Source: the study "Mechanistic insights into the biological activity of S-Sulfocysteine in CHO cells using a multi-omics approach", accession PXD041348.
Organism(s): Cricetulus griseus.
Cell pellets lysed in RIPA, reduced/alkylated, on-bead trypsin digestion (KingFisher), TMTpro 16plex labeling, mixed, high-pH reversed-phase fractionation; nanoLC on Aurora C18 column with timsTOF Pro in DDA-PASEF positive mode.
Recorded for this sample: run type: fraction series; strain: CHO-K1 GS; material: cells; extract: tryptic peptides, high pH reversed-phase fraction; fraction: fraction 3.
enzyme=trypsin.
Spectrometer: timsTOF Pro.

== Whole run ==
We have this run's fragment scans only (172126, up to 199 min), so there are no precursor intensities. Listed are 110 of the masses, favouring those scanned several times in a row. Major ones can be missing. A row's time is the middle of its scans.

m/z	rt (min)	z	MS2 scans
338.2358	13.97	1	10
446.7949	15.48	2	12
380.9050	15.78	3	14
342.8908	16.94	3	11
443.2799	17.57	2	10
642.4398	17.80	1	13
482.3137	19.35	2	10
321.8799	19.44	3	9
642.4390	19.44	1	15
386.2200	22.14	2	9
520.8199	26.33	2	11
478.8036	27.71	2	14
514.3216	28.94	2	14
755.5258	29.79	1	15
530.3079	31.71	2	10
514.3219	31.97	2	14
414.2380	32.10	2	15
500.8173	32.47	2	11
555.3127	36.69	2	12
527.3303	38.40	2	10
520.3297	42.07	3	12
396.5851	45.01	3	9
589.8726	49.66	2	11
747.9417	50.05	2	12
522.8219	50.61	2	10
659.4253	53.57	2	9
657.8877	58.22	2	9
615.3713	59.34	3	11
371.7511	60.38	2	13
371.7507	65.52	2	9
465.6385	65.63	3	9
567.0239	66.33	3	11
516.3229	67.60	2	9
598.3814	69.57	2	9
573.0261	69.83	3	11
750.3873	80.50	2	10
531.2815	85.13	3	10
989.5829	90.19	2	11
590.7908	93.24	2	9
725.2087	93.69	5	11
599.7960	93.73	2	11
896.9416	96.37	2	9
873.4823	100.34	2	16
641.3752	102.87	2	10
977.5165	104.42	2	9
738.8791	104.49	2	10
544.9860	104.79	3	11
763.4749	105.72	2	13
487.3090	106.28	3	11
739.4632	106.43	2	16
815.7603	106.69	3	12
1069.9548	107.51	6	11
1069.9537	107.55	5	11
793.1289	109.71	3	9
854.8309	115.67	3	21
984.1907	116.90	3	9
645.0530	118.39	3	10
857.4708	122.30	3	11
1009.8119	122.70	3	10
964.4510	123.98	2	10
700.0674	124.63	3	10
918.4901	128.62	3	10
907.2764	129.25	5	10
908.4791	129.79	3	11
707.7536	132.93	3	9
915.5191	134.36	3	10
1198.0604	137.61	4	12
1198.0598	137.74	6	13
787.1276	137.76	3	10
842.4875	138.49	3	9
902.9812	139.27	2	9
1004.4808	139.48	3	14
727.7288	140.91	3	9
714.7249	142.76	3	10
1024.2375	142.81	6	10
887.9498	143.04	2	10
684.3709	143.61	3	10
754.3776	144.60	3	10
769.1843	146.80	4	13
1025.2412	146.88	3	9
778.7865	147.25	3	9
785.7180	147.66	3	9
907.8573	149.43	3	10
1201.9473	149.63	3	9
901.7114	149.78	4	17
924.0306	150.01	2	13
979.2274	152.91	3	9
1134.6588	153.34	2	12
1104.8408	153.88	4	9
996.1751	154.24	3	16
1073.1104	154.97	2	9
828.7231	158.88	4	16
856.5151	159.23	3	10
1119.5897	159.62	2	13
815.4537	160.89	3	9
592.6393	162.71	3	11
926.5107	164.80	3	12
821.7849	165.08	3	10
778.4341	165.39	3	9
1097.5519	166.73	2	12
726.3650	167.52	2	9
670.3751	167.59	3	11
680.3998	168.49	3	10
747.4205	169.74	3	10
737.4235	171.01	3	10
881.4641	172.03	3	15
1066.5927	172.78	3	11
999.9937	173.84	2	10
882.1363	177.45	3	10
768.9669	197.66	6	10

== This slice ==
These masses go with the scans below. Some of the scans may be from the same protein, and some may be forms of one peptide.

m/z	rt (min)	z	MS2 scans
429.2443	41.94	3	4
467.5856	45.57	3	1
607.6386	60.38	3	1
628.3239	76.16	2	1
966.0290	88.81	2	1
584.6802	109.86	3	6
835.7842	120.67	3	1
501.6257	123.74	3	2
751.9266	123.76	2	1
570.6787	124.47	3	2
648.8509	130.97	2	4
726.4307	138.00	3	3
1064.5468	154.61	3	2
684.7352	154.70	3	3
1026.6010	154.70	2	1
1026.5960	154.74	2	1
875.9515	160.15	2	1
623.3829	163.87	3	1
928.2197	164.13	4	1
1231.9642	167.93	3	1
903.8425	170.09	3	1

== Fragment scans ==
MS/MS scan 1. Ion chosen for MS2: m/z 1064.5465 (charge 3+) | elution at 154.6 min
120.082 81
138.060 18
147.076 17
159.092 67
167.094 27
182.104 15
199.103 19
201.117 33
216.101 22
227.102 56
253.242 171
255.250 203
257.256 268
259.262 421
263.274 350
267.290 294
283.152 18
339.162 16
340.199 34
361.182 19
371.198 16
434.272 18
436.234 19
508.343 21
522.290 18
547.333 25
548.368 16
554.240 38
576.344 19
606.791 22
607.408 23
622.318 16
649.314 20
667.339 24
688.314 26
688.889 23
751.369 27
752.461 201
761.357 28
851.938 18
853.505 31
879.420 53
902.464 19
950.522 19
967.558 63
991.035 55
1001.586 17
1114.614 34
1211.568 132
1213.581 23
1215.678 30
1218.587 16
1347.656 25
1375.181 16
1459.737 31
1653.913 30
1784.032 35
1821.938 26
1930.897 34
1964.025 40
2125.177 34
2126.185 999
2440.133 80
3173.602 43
Labelled peaks: 120.082 (immonium F) | 508.343 (y2) | 622.318 (b3) | 751.369 (b4) | 752.461 (y4) | 853.505 (y5) | 879.420 (b5) | 950.522 (y6-NH3) | 967.558 (y6) | 991.035 (y15^2) | 1114.614 (y7) | 1211.568 (b8) | 1215.678 (y8) | 1653.913 (y12) | 1964.025 (y15-NH3) | 2440.133 (b19)
Peptide: [+304.2071]-MGEEQFNAPTEPELVTFNTPFGK[+304.2071] [99%]

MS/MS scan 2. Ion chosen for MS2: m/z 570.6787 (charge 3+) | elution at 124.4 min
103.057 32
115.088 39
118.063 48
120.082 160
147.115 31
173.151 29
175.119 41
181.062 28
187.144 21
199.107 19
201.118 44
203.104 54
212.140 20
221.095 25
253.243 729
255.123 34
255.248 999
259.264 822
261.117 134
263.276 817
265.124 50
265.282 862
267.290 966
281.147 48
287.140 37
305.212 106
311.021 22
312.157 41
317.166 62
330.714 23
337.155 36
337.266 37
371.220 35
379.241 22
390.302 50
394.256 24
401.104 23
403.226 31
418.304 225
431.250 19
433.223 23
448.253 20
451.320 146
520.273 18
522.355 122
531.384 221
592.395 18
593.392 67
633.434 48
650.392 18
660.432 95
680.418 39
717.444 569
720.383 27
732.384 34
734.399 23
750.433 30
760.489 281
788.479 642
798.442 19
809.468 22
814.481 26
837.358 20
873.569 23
Labelled peaks: 305.212 (whole tag) | 390.302 (a1) | 418.304 (b1) | 451.320 (y1) | 522.355 (y2) | 531.384 (b2) | 593.392 (y3) | 660.432 (b3) | 680.418 (y4) | 717.444 (b4) | 760.489 (a5) | 788.479 (b5) | 809.468 (y5)
Peptide: [+304.2071]-LLEGAIESAAK[+304.2071] [99%]

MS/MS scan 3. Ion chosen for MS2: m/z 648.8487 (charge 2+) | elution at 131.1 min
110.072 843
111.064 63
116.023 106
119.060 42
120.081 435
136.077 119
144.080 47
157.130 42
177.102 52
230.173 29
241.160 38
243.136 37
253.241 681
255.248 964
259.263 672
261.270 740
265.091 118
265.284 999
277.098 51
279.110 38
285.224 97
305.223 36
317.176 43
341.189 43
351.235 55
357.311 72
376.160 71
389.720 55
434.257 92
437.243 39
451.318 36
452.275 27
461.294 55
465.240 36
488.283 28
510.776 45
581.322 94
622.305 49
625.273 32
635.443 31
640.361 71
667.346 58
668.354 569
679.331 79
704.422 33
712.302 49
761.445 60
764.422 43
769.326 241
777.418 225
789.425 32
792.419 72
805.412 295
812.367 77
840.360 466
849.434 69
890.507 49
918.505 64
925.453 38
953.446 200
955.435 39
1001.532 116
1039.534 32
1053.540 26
Labelled peaks: -
Peptide: unassigned

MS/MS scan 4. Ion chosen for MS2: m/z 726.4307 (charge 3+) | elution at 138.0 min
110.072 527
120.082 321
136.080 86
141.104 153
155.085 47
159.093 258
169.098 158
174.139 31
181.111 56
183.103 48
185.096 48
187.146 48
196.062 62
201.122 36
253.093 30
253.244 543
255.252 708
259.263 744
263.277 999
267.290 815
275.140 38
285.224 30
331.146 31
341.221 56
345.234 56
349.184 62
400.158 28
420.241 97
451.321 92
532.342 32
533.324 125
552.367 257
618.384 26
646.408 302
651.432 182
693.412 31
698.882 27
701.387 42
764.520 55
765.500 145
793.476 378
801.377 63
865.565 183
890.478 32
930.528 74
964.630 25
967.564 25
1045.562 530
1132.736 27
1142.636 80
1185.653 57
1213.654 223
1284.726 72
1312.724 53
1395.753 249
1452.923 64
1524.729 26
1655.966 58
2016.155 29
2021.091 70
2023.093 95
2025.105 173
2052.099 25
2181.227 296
Labelled peaks: 110.072 (immonium H) | 120.082 (immonium F) | 400.158 (int(FHD)) | 420.241 (b1) | 451.321 (y1) | 533.324 (b2) | 552.367 (y2) | 646.408 (b3) | 651.432 (y3) | 764.520 (y4) | 793.476 (b4) | 865.565 (y5) | 930.528 (b5) | 964.630 (y6) | 1045.562 (b6) | 1132.736 (y8) | 1185.653 (a8) | 1213.654 (b8) | 1284.726 (a9) | 1312.724 (b9) | 1395.753 (b10-H2O)
Peptide: [+304.2071]-DILFHDPAVTLVTK[+304.2071] [99%]

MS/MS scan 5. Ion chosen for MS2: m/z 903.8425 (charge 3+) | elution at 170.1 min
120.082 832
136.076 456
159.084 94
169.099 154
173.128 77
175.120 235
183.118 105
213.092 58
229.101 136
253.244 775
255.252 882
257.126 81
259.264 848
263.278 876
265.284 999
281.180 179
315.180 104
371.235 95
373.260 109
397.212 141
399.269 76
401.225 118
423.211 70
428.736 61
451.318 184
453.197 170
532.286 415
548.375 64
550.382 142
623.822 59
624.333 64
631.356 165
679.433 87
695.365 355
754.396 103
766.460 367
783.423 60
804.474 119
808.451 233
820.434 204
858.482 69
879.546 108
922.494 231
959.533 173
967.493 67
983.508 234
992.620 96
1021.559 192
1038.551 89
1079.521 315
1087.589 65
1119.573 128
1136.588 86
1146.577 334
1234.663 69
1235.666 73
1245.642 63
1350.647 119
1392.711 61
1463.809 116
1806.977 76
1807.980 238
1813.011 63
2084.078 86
Labelled peaks: 120.082 (immonium F) | 136.076 (immonium Y) | 451.318 (y1) | 550.382 (y2) | 679.433 (y3) | 754.396 (b5) | 766.460 (y4) | 879.546 (y5) | 983.508 (b7) | 992.620 (y6) | 1146.577 (b8) | 1245.642 (b9) | 1392.711 (b10)
Peptide: [+304.2071]-SGTFGTQYVFPEVLLSEVK[+304.2071] [99%]

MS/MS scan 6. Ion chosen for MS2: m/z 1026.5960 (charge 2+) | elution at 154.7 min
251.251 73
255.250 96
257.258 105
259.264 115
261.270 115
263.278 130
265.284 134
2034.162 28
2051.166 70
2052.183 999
Labelled peaks: 2052.183 (precursor)
Peptide: [+304.2071]-NLDLLEGAIESAAK[+304.2071] [60%]

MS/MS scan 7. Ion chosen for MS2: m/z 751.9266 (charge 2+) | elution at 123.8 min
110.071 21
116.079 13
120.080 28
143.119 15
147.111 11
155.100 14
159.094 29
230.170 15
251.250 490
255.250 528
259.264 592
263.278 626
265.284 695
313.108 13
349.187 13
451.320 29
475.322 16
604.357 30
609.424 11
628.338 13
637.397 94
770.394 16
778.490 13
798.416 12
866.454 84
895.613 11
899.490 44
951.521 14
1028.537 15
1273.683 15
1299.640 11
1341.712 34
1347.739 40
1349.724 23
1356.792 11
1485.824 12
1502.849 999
Labelled peaks: 120.080 (immonium F) | 159.094 (immonium W) | 451.320 (y1) | 475.322 (b2) | 604.357 (b3) | 637.397 (y2) | 866.454 (b5) | 899.490 (y4) | 1028.537 (y5) | 1502.849 (precursor)
Peptide: [+304.2071]-GIEFDWK[+304.2071] [90%]

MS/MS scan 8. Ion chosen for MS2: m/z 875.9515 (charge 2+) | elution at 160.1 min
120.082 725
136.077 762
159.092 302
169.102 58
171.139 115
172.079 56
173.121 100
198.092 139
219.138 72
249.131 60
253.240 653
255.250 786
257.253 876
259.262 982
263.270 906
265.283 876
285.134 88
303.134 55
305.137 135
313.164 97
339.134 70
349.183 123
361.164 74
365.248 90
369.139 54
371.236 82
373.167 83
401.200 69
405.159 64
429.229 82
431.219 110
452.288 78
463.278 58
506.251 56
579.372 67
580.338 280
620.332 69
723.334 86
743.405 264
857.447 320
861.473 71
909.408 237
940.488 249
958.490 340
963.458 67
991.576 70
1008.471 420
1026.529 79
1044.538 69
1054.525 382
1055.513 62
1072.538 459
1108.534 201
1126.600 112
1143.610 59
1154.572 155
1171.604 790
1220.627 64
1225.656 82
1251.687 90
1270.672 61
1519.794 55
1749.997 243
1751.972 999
Labelled peaks: 120.082 (immonium F) | 136.077 (immonium Y) | 452.288 (b1) | 580.338 (b2) | 743.405 (b3) | 857.447 (b4) | 940.488 (b5-H2O) | 958.490 (b5) | 1044.538 (a6) | 1054.525 (b6-H2O) | 1055.513 (b6-NH3) | 1072.538 (b6) | 1143.610 (a7) | 1154.572 (b7-NH3) | 1171.604 (b7) | 1270.672 (b8)
Peptide: [+304.2071]-FQYNTNVVFDSL [99%]

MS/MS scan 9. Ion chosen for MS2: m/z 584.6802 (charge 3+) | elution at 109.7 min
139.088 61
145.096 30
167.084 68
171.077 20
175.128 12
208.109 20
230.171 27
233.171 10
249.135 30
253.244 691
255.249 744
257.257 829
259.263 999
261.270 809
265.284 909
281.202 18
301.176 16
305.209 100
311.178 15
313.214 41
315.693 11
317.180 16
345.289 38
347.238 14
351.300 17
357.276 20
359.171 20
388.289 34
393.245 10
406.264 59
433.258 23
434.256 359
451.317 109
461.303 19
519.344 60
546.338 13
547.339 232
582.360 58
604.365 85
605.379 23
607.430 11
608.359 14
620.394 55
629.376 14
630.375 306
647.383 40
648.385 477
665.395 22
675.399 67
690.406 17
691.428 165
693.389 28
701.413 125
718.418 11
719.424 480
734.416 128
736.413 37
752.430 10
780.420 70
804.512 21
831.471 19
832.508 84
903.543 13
Labelled peaks: 406.264 (a1) | 434.256 (b1) | 451.317 (y1) | 519.344 (a2) | 547.339 (b2) | 582.360 (y2) | 620.394 (a3) | 630.375 (b3-H2O) | 647.383 (y3-H2O) | 648.385 (b3) | 665.395 (y3) | 691.428 (a4) | 701.413 (b4-H2O) | 719.424 (b4) | 734.416 (y4-H2O) | 752.430 (y4) | 804.512 (a5) | 831.471 (y5-H2O) | 832.508 (b5) | 903.543 (b6)
Peptide: [+304.2071]-EITALAPST[-18.0106]MK[+304.2071] [85%]

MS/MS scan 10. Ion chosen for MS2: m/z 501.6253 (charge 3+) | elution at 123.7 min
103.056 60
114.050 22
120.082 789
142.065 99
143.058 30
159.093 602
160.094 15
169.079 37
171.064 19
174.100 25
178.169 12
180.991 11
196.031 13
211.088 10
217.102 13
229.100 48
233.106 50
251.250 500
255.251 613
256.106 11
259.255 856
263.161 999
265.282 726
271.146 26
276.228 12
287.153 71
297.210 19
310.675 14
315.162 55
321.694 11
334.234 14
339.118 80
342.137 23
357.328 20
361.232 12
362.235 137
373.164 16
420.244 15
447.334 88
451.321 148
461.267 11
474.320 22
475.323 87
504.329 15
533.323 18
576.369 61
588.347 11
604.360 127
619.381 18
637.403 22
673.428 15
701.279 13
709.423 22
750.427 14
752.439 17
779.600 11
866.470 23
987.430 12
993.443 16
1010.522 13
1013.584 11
Same neutral mass as scan 7, in a different charge state and at about the same time. Shared peaks include that scan's b2, b3, b5, y1 and y2.
Labelled peaks: 120.082 (immonium F) | 159.093 (immonium W) | 362.235 (b1) | 447.334 (a2) | 451.321 (y1) | 475.323 (b2) | 576.369 (a3) | 604.360 (b3) | 637.403 (y2) | 752.439 (y3) | 866.470 (b5) | 1010.522 (y5-H2O)
Peptide: [+304.2071]-GIEFDWK[+304.2071] [90%]

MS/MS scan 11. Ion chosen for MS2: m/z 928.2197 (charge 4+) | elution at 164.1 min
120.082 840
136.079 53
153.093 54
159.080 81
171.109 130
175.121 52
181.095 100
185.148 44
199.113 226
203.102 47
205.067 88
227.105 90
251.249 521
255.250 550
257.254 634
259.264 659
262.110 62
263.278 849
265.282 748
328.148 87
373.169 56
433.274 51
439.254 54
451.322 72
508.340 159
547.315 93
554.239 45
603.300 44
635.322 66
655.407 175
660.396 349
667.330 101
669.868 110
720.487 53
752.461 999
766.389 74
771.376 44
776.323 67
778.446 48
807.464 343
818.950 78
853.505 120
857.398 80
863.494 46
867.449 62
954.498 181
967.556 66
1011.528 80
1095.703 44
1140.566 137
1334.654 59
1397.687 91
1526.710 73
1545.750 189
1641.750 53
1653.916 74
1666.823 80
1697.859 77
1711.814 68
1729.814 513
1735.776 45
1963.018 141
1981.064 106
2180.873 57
Compared with scan 1, this peptide measures about 518.23 Da heavier. The peaks in common include that scan's y2, y4, y5, y6 and y12. Moved by the same mass: that scan's b3 to 1140.566 (b7 here), b8 to 1729.814 (b12 here).
Labelled peaks: 120.082 (immonium F) | 328.148 (int(PTE)) | 433.274 (b1) | 439.254 (int(PELV)) | 451.322 (y1) | 508.340 (y2) | 547.315 (b2) | 655.407 (y3) | 660.396 (b3) | 667.330 (int(PTEPEL)) | 752.461 (y4) | 807.464 (b4) | 818.950 (y12-NH3^2) | 853.505 (y5) | 954.498 (b5) | 967.556 (y6) | 1011.528 (b6) | 1140.566 (b7) | 1397.687 (b9) | 1526.710 (b10-H2O) | 1641.750 (b11-NH3) | 1653.916 (y12) | 1711.814 (b12-H2O) | 1729.814 (b12) | 1963.018 (y15-H2O) | 1981.064 (y15)
Peptide: [+304.2071]-QNLFM[+15.9949]GEEQFNAPTEPELVTFNTPFGK[+304.2071] [99%]

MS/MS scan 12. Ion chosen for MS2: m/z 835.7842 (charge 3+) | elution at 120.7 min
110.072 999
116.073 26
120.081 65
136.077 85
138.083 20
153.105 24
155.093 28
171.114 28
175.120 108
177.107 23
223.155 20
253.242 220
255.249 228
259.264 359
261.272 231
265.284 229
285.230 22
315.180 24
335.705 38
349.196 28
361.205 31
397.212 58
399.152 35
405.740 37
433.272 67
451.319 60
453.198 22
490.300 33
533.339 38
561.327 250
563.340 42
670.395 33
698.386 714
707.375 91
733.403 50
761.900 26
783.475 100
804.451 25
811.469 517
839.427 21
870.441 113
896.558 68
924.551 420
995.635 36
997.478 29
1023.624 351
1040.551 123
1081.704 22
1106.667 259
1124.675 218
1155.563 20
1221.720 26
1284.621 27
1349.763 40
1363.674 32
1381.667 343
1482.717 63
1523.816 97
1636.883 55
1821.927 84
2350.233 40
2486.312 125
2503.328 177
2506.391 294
Labelled peaks: 110.072 (immonium H) | 120.081 (immonium F) | 136.077 (immonium Y) | 175.120 (y1) | 399.152 (int(PEDG)) | 433.272 (b1) | 490.300 (b2) | 533.339 (a3) | 561.327 (b3) | 670.395 (a4) | 698.386 (b4) | 707.375 (y6) | 733.403 (b11^2) | 761.900 (b12^2) | 783.475 (a5) | 811.469 (b5) | 839.427 (y15-NH3^2) | 870.441 (y7) | 896.558 (a6) | 924.551 (b6) | 1023.624 (b7) | 1040.551 (y9) | 1106.667 (b8-H2O) | 1124.675 (b8) | 1155.563 (y10) | 1221.720 (b9) | 1284.621 (y11) | 1363.674 (y12-H2O) | 1381.667 (y12) | 1482.717 (y13)
Peptide: [+304.2071]-QGAHIIVTPEDGIYGVQFTR [99%]

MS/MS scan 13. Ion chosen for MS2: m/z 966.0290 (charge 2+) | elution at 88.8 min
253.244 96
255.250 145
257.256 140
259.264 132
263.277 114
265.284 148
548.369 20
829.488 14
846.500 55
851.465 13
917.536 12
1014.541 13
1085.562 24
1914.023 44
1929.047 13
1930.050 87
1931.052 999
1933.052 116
Labelled peaks: 548.369 (y2) | 829.488 (y5-NH3) | 846.500 (y5) | 851.465 (b6) | 917.536 (y6) | 1014.541 (b7) | 1085.562 (b8) | 1931.052 (precursor)
Peptide: [+304.2071]-MTGSGIYAPNSPK[+304.2071] [90%]

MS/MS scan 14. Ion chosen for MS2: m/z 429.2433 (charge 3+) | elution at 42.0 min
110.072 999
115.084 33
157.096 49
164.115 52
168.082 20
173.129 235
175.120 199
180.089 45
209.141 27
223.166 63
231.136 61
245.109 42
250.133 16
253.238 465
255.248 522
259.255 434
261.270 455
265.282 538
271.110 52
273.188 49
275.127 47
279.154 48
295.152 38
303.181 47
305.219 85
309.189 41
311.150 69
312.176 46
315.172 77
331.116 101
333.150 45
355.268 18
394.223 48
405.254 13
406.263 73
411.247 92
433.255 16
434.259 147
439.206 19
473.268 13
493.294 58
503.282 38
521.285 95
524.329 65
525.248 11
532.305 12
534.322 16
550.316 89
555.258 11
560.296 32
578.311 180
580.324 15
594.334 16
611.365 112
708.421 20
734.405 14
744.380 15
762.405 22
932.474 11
Labelled peaks: 110.072 (immonium H) | 175.120 (y1) | 295.152 (y2-NH3) | 312.176 (y2) | 394.223 (y3-NH3) | 406.263 (a1) | 411.247 (y3) | 434.259 (b1) | 493.294 (a2) | 503.282 (b2-H2O) | 521.285 (b2) | 524.329 (y4) | 550.316 (a3) | 560.296 (b3-H2O) | 578.311 (b3) | 594.334 (y5-NH3) | 611.365 (y5) | 708.421 (y6) | 734.405 (a5) | 744.380 (b5-H2O) | 762.405 (b5)
Peptide: [+304.2071]-ESGPSIVHR [99%]

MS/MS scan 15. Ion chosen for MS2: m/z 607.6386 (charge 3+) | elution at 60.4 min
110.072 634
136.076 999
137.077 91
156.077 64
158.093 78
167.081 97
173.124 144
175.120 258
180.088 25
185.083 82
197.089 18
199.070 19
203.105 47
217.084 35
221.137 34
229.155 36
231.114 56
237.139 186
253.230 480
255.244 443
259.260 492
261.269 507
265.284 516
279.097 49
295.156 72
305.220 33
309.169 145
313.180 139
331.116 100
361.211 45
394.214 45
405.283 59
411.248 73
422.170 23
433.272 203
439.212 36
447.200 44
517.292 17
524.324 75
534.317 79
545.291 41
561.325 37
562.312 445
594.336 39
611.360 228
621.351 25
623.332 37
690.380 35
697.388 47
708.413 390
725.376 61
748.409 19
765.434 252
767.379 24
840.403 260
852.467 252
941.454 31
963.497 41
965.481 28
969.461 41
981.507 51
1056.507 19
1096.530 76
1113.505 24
Relative to scan 14, this peptide measures about 535.19 Da heavier. Recurring here: that scan's y1, y3, y4, y5 and y6. Shifted by that mass: that scan's b3 to 1113.505 (b7 here).
Labelled peaks: 110.072 (immonium H) | 136.076 (immonium Y) | 158.093 (y1-NH3) | 175.120 (y1) | 279.097 (int(YD)) | 394.214 (y3-NH3) | 411.248 (y3) | 433.272 (b1) | 524.324 (y4) | 534.317 (a2) | 545.291 (b2-NH3) | 562.312 (b2) | 594.336 (y5-NH3) | 611.360 (y5) | 697.388 (a3) | 708.413 (y6) | 725.376 (b3) | 748.409 (y7-NH3) | 765.434 (y7) | 840.403 (b4) | 852.467 (y8) | 963.497 (y9-H2O) | 981.507 (y9) | 1096.530 (y10) | 1113.505 (b7)
Peptide: [+304.2071]-QEYDESGPSIVHR [99%]

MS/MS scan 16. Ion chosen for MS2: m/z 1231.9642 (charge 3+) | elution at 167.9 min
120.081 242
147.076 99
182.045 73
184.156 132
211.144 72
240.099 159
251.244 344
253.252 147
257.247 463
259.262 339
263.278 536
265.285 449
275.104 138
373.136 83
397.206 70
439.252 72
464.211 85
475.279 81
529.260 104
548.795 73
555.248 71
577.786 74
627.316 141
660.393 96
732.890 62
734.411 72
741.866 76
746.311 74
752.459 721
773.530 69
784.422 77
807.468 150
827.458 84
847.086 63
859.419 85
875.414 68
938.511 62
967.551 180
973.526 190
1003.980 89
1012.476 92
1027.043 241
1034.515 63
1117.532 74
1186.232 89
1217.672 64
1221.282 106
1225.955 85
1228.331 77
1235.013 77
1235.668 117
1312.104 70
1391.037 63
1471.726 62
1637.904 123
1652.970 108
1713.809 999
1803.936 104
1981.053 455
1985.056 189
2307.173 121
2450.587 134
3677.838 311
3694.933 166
Compared with scan 11, the neutral mass is about 15.98 Da lighter. Shared peaks include that scan's b3, b4, y4, y6 and y15. Moved by the same mass: that scan's b5 to 938.511, b12 to 1713.809.
Labelled peaks: 120.081 (immonium F) | 439.252 (int(PELV)) | 464.211 (int(TFNT)) | 475.279 (y6-H2O^2) | 660.393 (b3) | 752.459 (y4) | 807.468 (b4) | 827.458 (y12^2) | 938.511 (b5) | 967.551 (y6) | 1225.955 (precursor-H2O^3) | 1713.809 (b12) | 1981.053 (y15)
Peptide: [+304.2071]-QNLFMGEEQFNAPTEPELVTFNTPFGK[+304.2071] [90%]

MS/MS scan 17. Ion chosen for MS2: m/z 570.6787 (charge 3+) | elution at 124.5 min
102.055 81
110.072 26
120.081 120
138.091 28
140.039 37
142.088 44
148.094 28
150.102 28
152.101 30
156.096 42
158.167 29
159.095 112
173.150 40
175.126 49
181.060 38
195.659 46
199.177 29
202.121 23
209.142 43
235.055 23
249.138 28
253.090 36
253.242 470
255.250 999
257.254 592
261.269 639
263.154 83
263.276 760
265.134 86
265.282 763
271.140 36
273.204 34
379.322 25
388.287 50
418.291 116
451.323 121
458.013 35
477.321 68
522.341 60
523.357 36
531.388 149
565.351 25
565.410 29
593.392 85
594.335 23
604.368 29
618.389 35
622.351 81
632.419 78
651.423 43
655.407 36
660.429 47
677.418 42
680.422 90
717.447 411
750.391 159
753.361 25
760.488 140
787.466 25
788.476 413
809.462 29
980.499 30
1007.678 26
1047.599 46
The same precursor as scan 2 and at about the same time. Shared peaks include that scan's b2, b3, b4, b5, y1, y3, y4 and y5.
Labelled peaks: 102.055 (immonium E) | 418.291 (b1) | 451.323 (y1) | 531.388 (b2) | 593.392 (y3) | 632.419 (a3) | 660.429 (b3) | 680.422 (y4) | 717.447 (b4) | 760.488 (a5) | 788.476 (b5) | 809.462 (y5)
Peptide: [+304.2071]-LLEGAIESAAK[+304.2071] [99%]

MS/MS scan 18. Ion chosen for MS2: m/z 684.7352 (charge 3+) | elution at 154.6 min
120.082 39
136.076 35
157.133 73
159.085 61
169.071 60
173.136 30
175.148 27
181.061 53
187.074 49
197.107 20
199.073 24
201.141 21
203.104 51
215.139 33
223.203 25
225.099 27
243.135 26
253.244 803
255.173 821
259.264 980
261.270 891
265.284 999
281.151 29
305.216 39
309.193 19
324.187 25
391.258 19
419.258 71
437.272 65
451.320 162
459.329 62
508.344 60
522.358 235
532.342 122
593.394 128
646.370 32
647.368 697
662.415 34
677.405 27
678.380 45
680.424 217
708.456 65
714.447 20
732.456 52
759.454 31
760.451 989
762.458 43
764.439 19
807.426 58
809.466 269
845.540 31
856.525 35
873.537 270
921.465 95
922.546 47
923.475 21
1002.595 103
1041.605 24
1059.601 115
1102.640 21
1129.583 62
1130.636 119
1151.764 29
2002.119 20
Against scan 2, this peptide measures about 342.17 Da heavier. The peaks in common include that scan's y1, y2, y3, y4 and y5. Moved by the same mass: scan 2's b2 to 873.537 (b5 here), b4 to 1059.601 (b7 here), b5 to 1130.636 (b8 here).
Labelled peaks: 305.216 (whole tag) | 391.258 (a1) | 419.258 (b1) | 451.320 (y1) | 522.358 (y2) | 532.342 (b2) | 593.394 (y3) | 647.368 (b3) | 662.415 (y4-H2O) | 680.424 (y4) | 732.456 (a4) | 760.451 (b4) | 809.466 (y5) | 845.540 (a5) | 873.537 (b5) | 922.546 (y6) | 1059.601 (b7) | 1102.640 (a8) | 1130.636 (b8)
Peptide: [+304.2071]-NLDLLEGAIESAAK[+304.2071] [99%]

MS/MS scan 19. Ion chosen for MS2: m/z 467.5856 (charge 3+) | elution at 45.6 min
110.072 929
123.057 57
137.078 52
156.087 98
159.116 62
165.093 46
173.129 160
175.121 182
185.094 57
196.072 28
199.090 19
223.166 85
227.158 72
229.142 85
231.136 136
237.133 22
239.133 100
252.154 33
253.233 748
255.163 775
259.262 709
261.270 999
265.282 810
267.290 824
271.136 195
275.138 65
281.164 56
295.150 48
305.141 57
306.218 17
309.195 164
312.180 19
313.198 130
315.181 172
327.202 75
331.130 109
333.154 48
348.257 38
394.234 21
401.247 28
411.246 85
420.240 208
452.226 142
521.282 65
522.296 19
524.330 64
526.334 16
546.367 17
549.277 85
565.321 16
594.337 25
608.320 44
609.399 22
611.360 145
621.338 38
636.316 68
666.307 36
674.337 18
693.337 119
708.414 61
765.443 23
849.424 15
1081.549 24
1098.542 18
Compared with scan 14, the neutral mass is about 115.03 Da heavier. Shared peaks include scan 14's y1, y2, y3, y4, y5 and y6. Shifted by that mass: scan 14's b1 to 549.277 (b2 here), b2 to 636.316 (b3 here), b3 to 693.337 (b4 here).
Labelled peaks: 110.072 (immonium H) | 175.121 (y1) | 295.150 (y2-NH3) | 312.180 (y2) | 411.246 (y3) | 420.240 (b1) | 521.282 (a2) | 524.330 (y4) | 549.277 (b2) | 594.337 (y5-NH3) | 608.320 (a3) | 611.360 (y5) | 636.316 (b3) | 693.337 (b4) | 708.414 (y6) | 765.443 (y7)
Peptide: [+304.2071]-DESGPSIVHR [99%]

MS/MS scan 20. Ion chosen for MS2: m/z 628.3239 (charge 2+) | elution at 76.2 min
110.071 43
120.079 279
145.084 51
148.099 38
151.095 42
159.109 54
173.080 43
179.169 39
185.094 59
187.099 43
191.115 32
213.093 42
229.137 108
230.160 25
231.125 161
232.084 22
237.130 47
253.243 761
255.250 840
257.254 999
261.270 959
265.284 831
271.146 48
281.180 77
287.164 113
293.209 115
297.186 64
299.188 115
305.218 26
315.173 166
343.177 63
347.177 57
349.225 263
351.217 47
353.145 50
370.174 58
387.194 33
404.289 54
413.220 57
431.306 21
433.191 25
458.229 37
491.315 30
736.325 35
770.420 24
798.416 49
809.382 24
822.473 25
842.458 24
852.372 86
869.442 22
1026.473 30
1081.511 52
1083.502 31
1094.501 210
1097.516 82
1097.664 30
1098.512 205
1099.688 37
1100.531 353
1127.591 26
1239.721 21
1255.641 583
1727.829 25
Labelled peaks: 120.079 (immonium F) | 370.174 (y3-NH3) | 387.194 (y3) | 404.289 (b1) | 458.229 (y4) | 491.315 (b2) | 770.420 (a4) | 798.416 (b4) | 852.372 (y7) | 869.442 (b5) | 1081.511 (b7) | 1255.641 (precursor)
Peptide: [+304.2071]-VSFC[+57.0215]APDR [90%]

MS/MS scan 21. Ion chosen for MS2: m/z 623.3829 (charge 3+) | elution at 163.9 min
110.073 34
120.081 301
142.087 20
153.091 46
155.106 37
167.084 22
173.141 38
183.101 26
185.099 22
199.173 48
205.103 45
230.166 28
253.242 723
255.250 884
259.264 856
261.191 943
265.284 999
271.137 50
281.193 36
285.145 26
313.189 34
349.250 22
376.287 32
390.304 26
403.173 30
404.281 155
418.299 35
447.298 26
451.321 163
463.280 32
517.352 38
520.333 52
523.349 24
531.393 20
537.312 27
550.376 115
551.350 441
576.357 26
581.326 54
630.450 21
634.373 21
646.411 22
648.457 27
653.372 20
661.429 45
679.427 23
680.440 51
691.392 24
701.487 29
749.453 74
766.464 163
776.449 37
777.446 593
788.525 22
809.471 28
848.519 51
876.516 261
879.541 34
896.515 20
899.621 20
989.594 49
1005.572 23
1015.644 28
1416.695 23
Compared with scan 5, the neutral mass is about 841.38 Da lighter. The peaks in common include scan 5's y1, y3, y4 and y5.
Labelled peaks: 120.081 (immonium F) | 376.287 (a1) | 404.281 (b1) | 451.321 (y1) | 523.349 (a2) | 551.350 (b2) | 661.429 (y3-H2O) | 679.427 (y3) | 749.453 (a4) | 766.464 (y4) | 777.446 (b4) | 848.519 (a5) | 876.516 (b5) | 879.541 (y5) | 989.594 (b6)
Peptide: [+304.2071]-VFPEVLLSEVK[+304.2071] [99%]

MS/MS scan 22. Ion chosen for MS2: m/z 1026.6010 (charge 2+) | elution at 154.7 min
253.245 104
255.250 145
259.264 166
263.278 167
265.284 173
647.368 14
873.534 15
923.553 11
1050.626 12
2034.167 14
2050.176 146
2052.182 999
Labelled peaks: 647.368 (b3) | 873.534 (b5) | 1050.626 (y8) | 2052.182 (precursor)
Peptide: [+304.2071]-NLDLLEGAIESAAK[+304.2071] [60%]

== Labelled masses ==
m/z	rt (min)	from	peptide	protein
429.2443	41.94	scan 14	[+304.2071]-ESGPSIVHR	ACTB
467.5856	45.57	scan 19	[+304.2071]-DESGPSIVHR	ACTB
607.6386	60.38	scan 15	[+304.2071]-QEYDESGPSIVHR	ACTB
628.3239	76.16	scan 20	[+304.2071]-VSFC[+57.0215]APDR	Protein numb-like (G3HNF6)
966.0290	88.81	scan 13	[+304.2071]-MTGSGIYAPNSPK[+304.2071]	Vnn1
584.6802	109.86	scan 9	[+304.2071]-EITALAPST[-18.0106]MK[+304.2071]	ACTB
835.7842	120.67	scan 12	[+304.2071]-QGAHIIVTPEDGIYGVQFTR	Vnn1
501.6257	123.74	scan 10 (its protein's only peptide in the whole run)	[+304.2071]-GIEFDWK[+304.2071]	Glyceraldehyde-3-phosphate dehydrogenase, testis-specific (G3HPT5) (rests on one peptide)
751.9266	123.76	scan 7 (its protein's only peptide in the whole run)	[+304.2071]-GIEFDWK[+304.2071]	Glyceraldehyde-3-phosphate dehydrogenase, testis-specific (G3HPT5) (rests on one peptide)
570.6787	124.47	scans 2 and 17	[+304.2071]-LLEGAIESAAK[+304.2071]	Vnn1
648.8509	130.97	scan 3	no label	-
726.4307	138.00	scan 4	[+304.2071]-DILFHDPAVTLVTK[+304.2071]	Vnn1
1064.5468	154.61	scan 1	[+304.2071]-MGEEQFNAPTEPELVTFNTPFGK[+304.2071]	Vnn1
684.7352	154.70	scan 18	[+304.2071]-NLDLLEGAIESAAK[+304.2071]	Vnn1
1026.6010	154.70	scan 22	[+304.2071]-NLDLLEGAIESAAK[+304.2071] (uncertain)	Vnn1, if the peptide is right
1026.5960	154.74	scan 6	[+304.2071]-NLDLLEGAIESAAK[+304.2071] (uncertain)	Vnn1, if the peptide is right
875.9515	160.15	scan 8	[+304.2071]-FQYNTNVVFDSL	Vnn1
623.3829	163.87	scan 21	[+304.2071]-VFPEVLLSEVK[+304.2071]	Vnn1
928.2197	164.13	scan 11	[+304.2071]-QNLFM[+15.9949]GEEQFNAPTEPELVTFNTPFGK[+304.2071]	Vnn1
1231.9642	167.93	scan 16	[+304.2071]-QNLFMGEEQFNAPTEPELVTFNTPFGK[+304.2071]	Vnn1
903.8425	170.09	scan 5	[+304.2071]-SGTFGTQYVFPEVLLSEVK[+304.2071]	Vnn1

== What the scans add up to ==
- Scans 1, 2, 4, 5, 8, 11, 12, 13, 16, 17, 18 and 21: 10 peptides of Pantetheinase (Vnn1, G3I740). These scans cover residues 57-90, 159-170, 180-206, 214-227, 275-287 and 428-446 of its 512 residues. Scans 6 and 22 may belong here too.
- Scans 9, 14, 15 and 19: 4 peptides of Actin, cytoplasmic 1 (ACTB, P48975). These scans cover residues 316-326 and 360-372 of its 375 residues.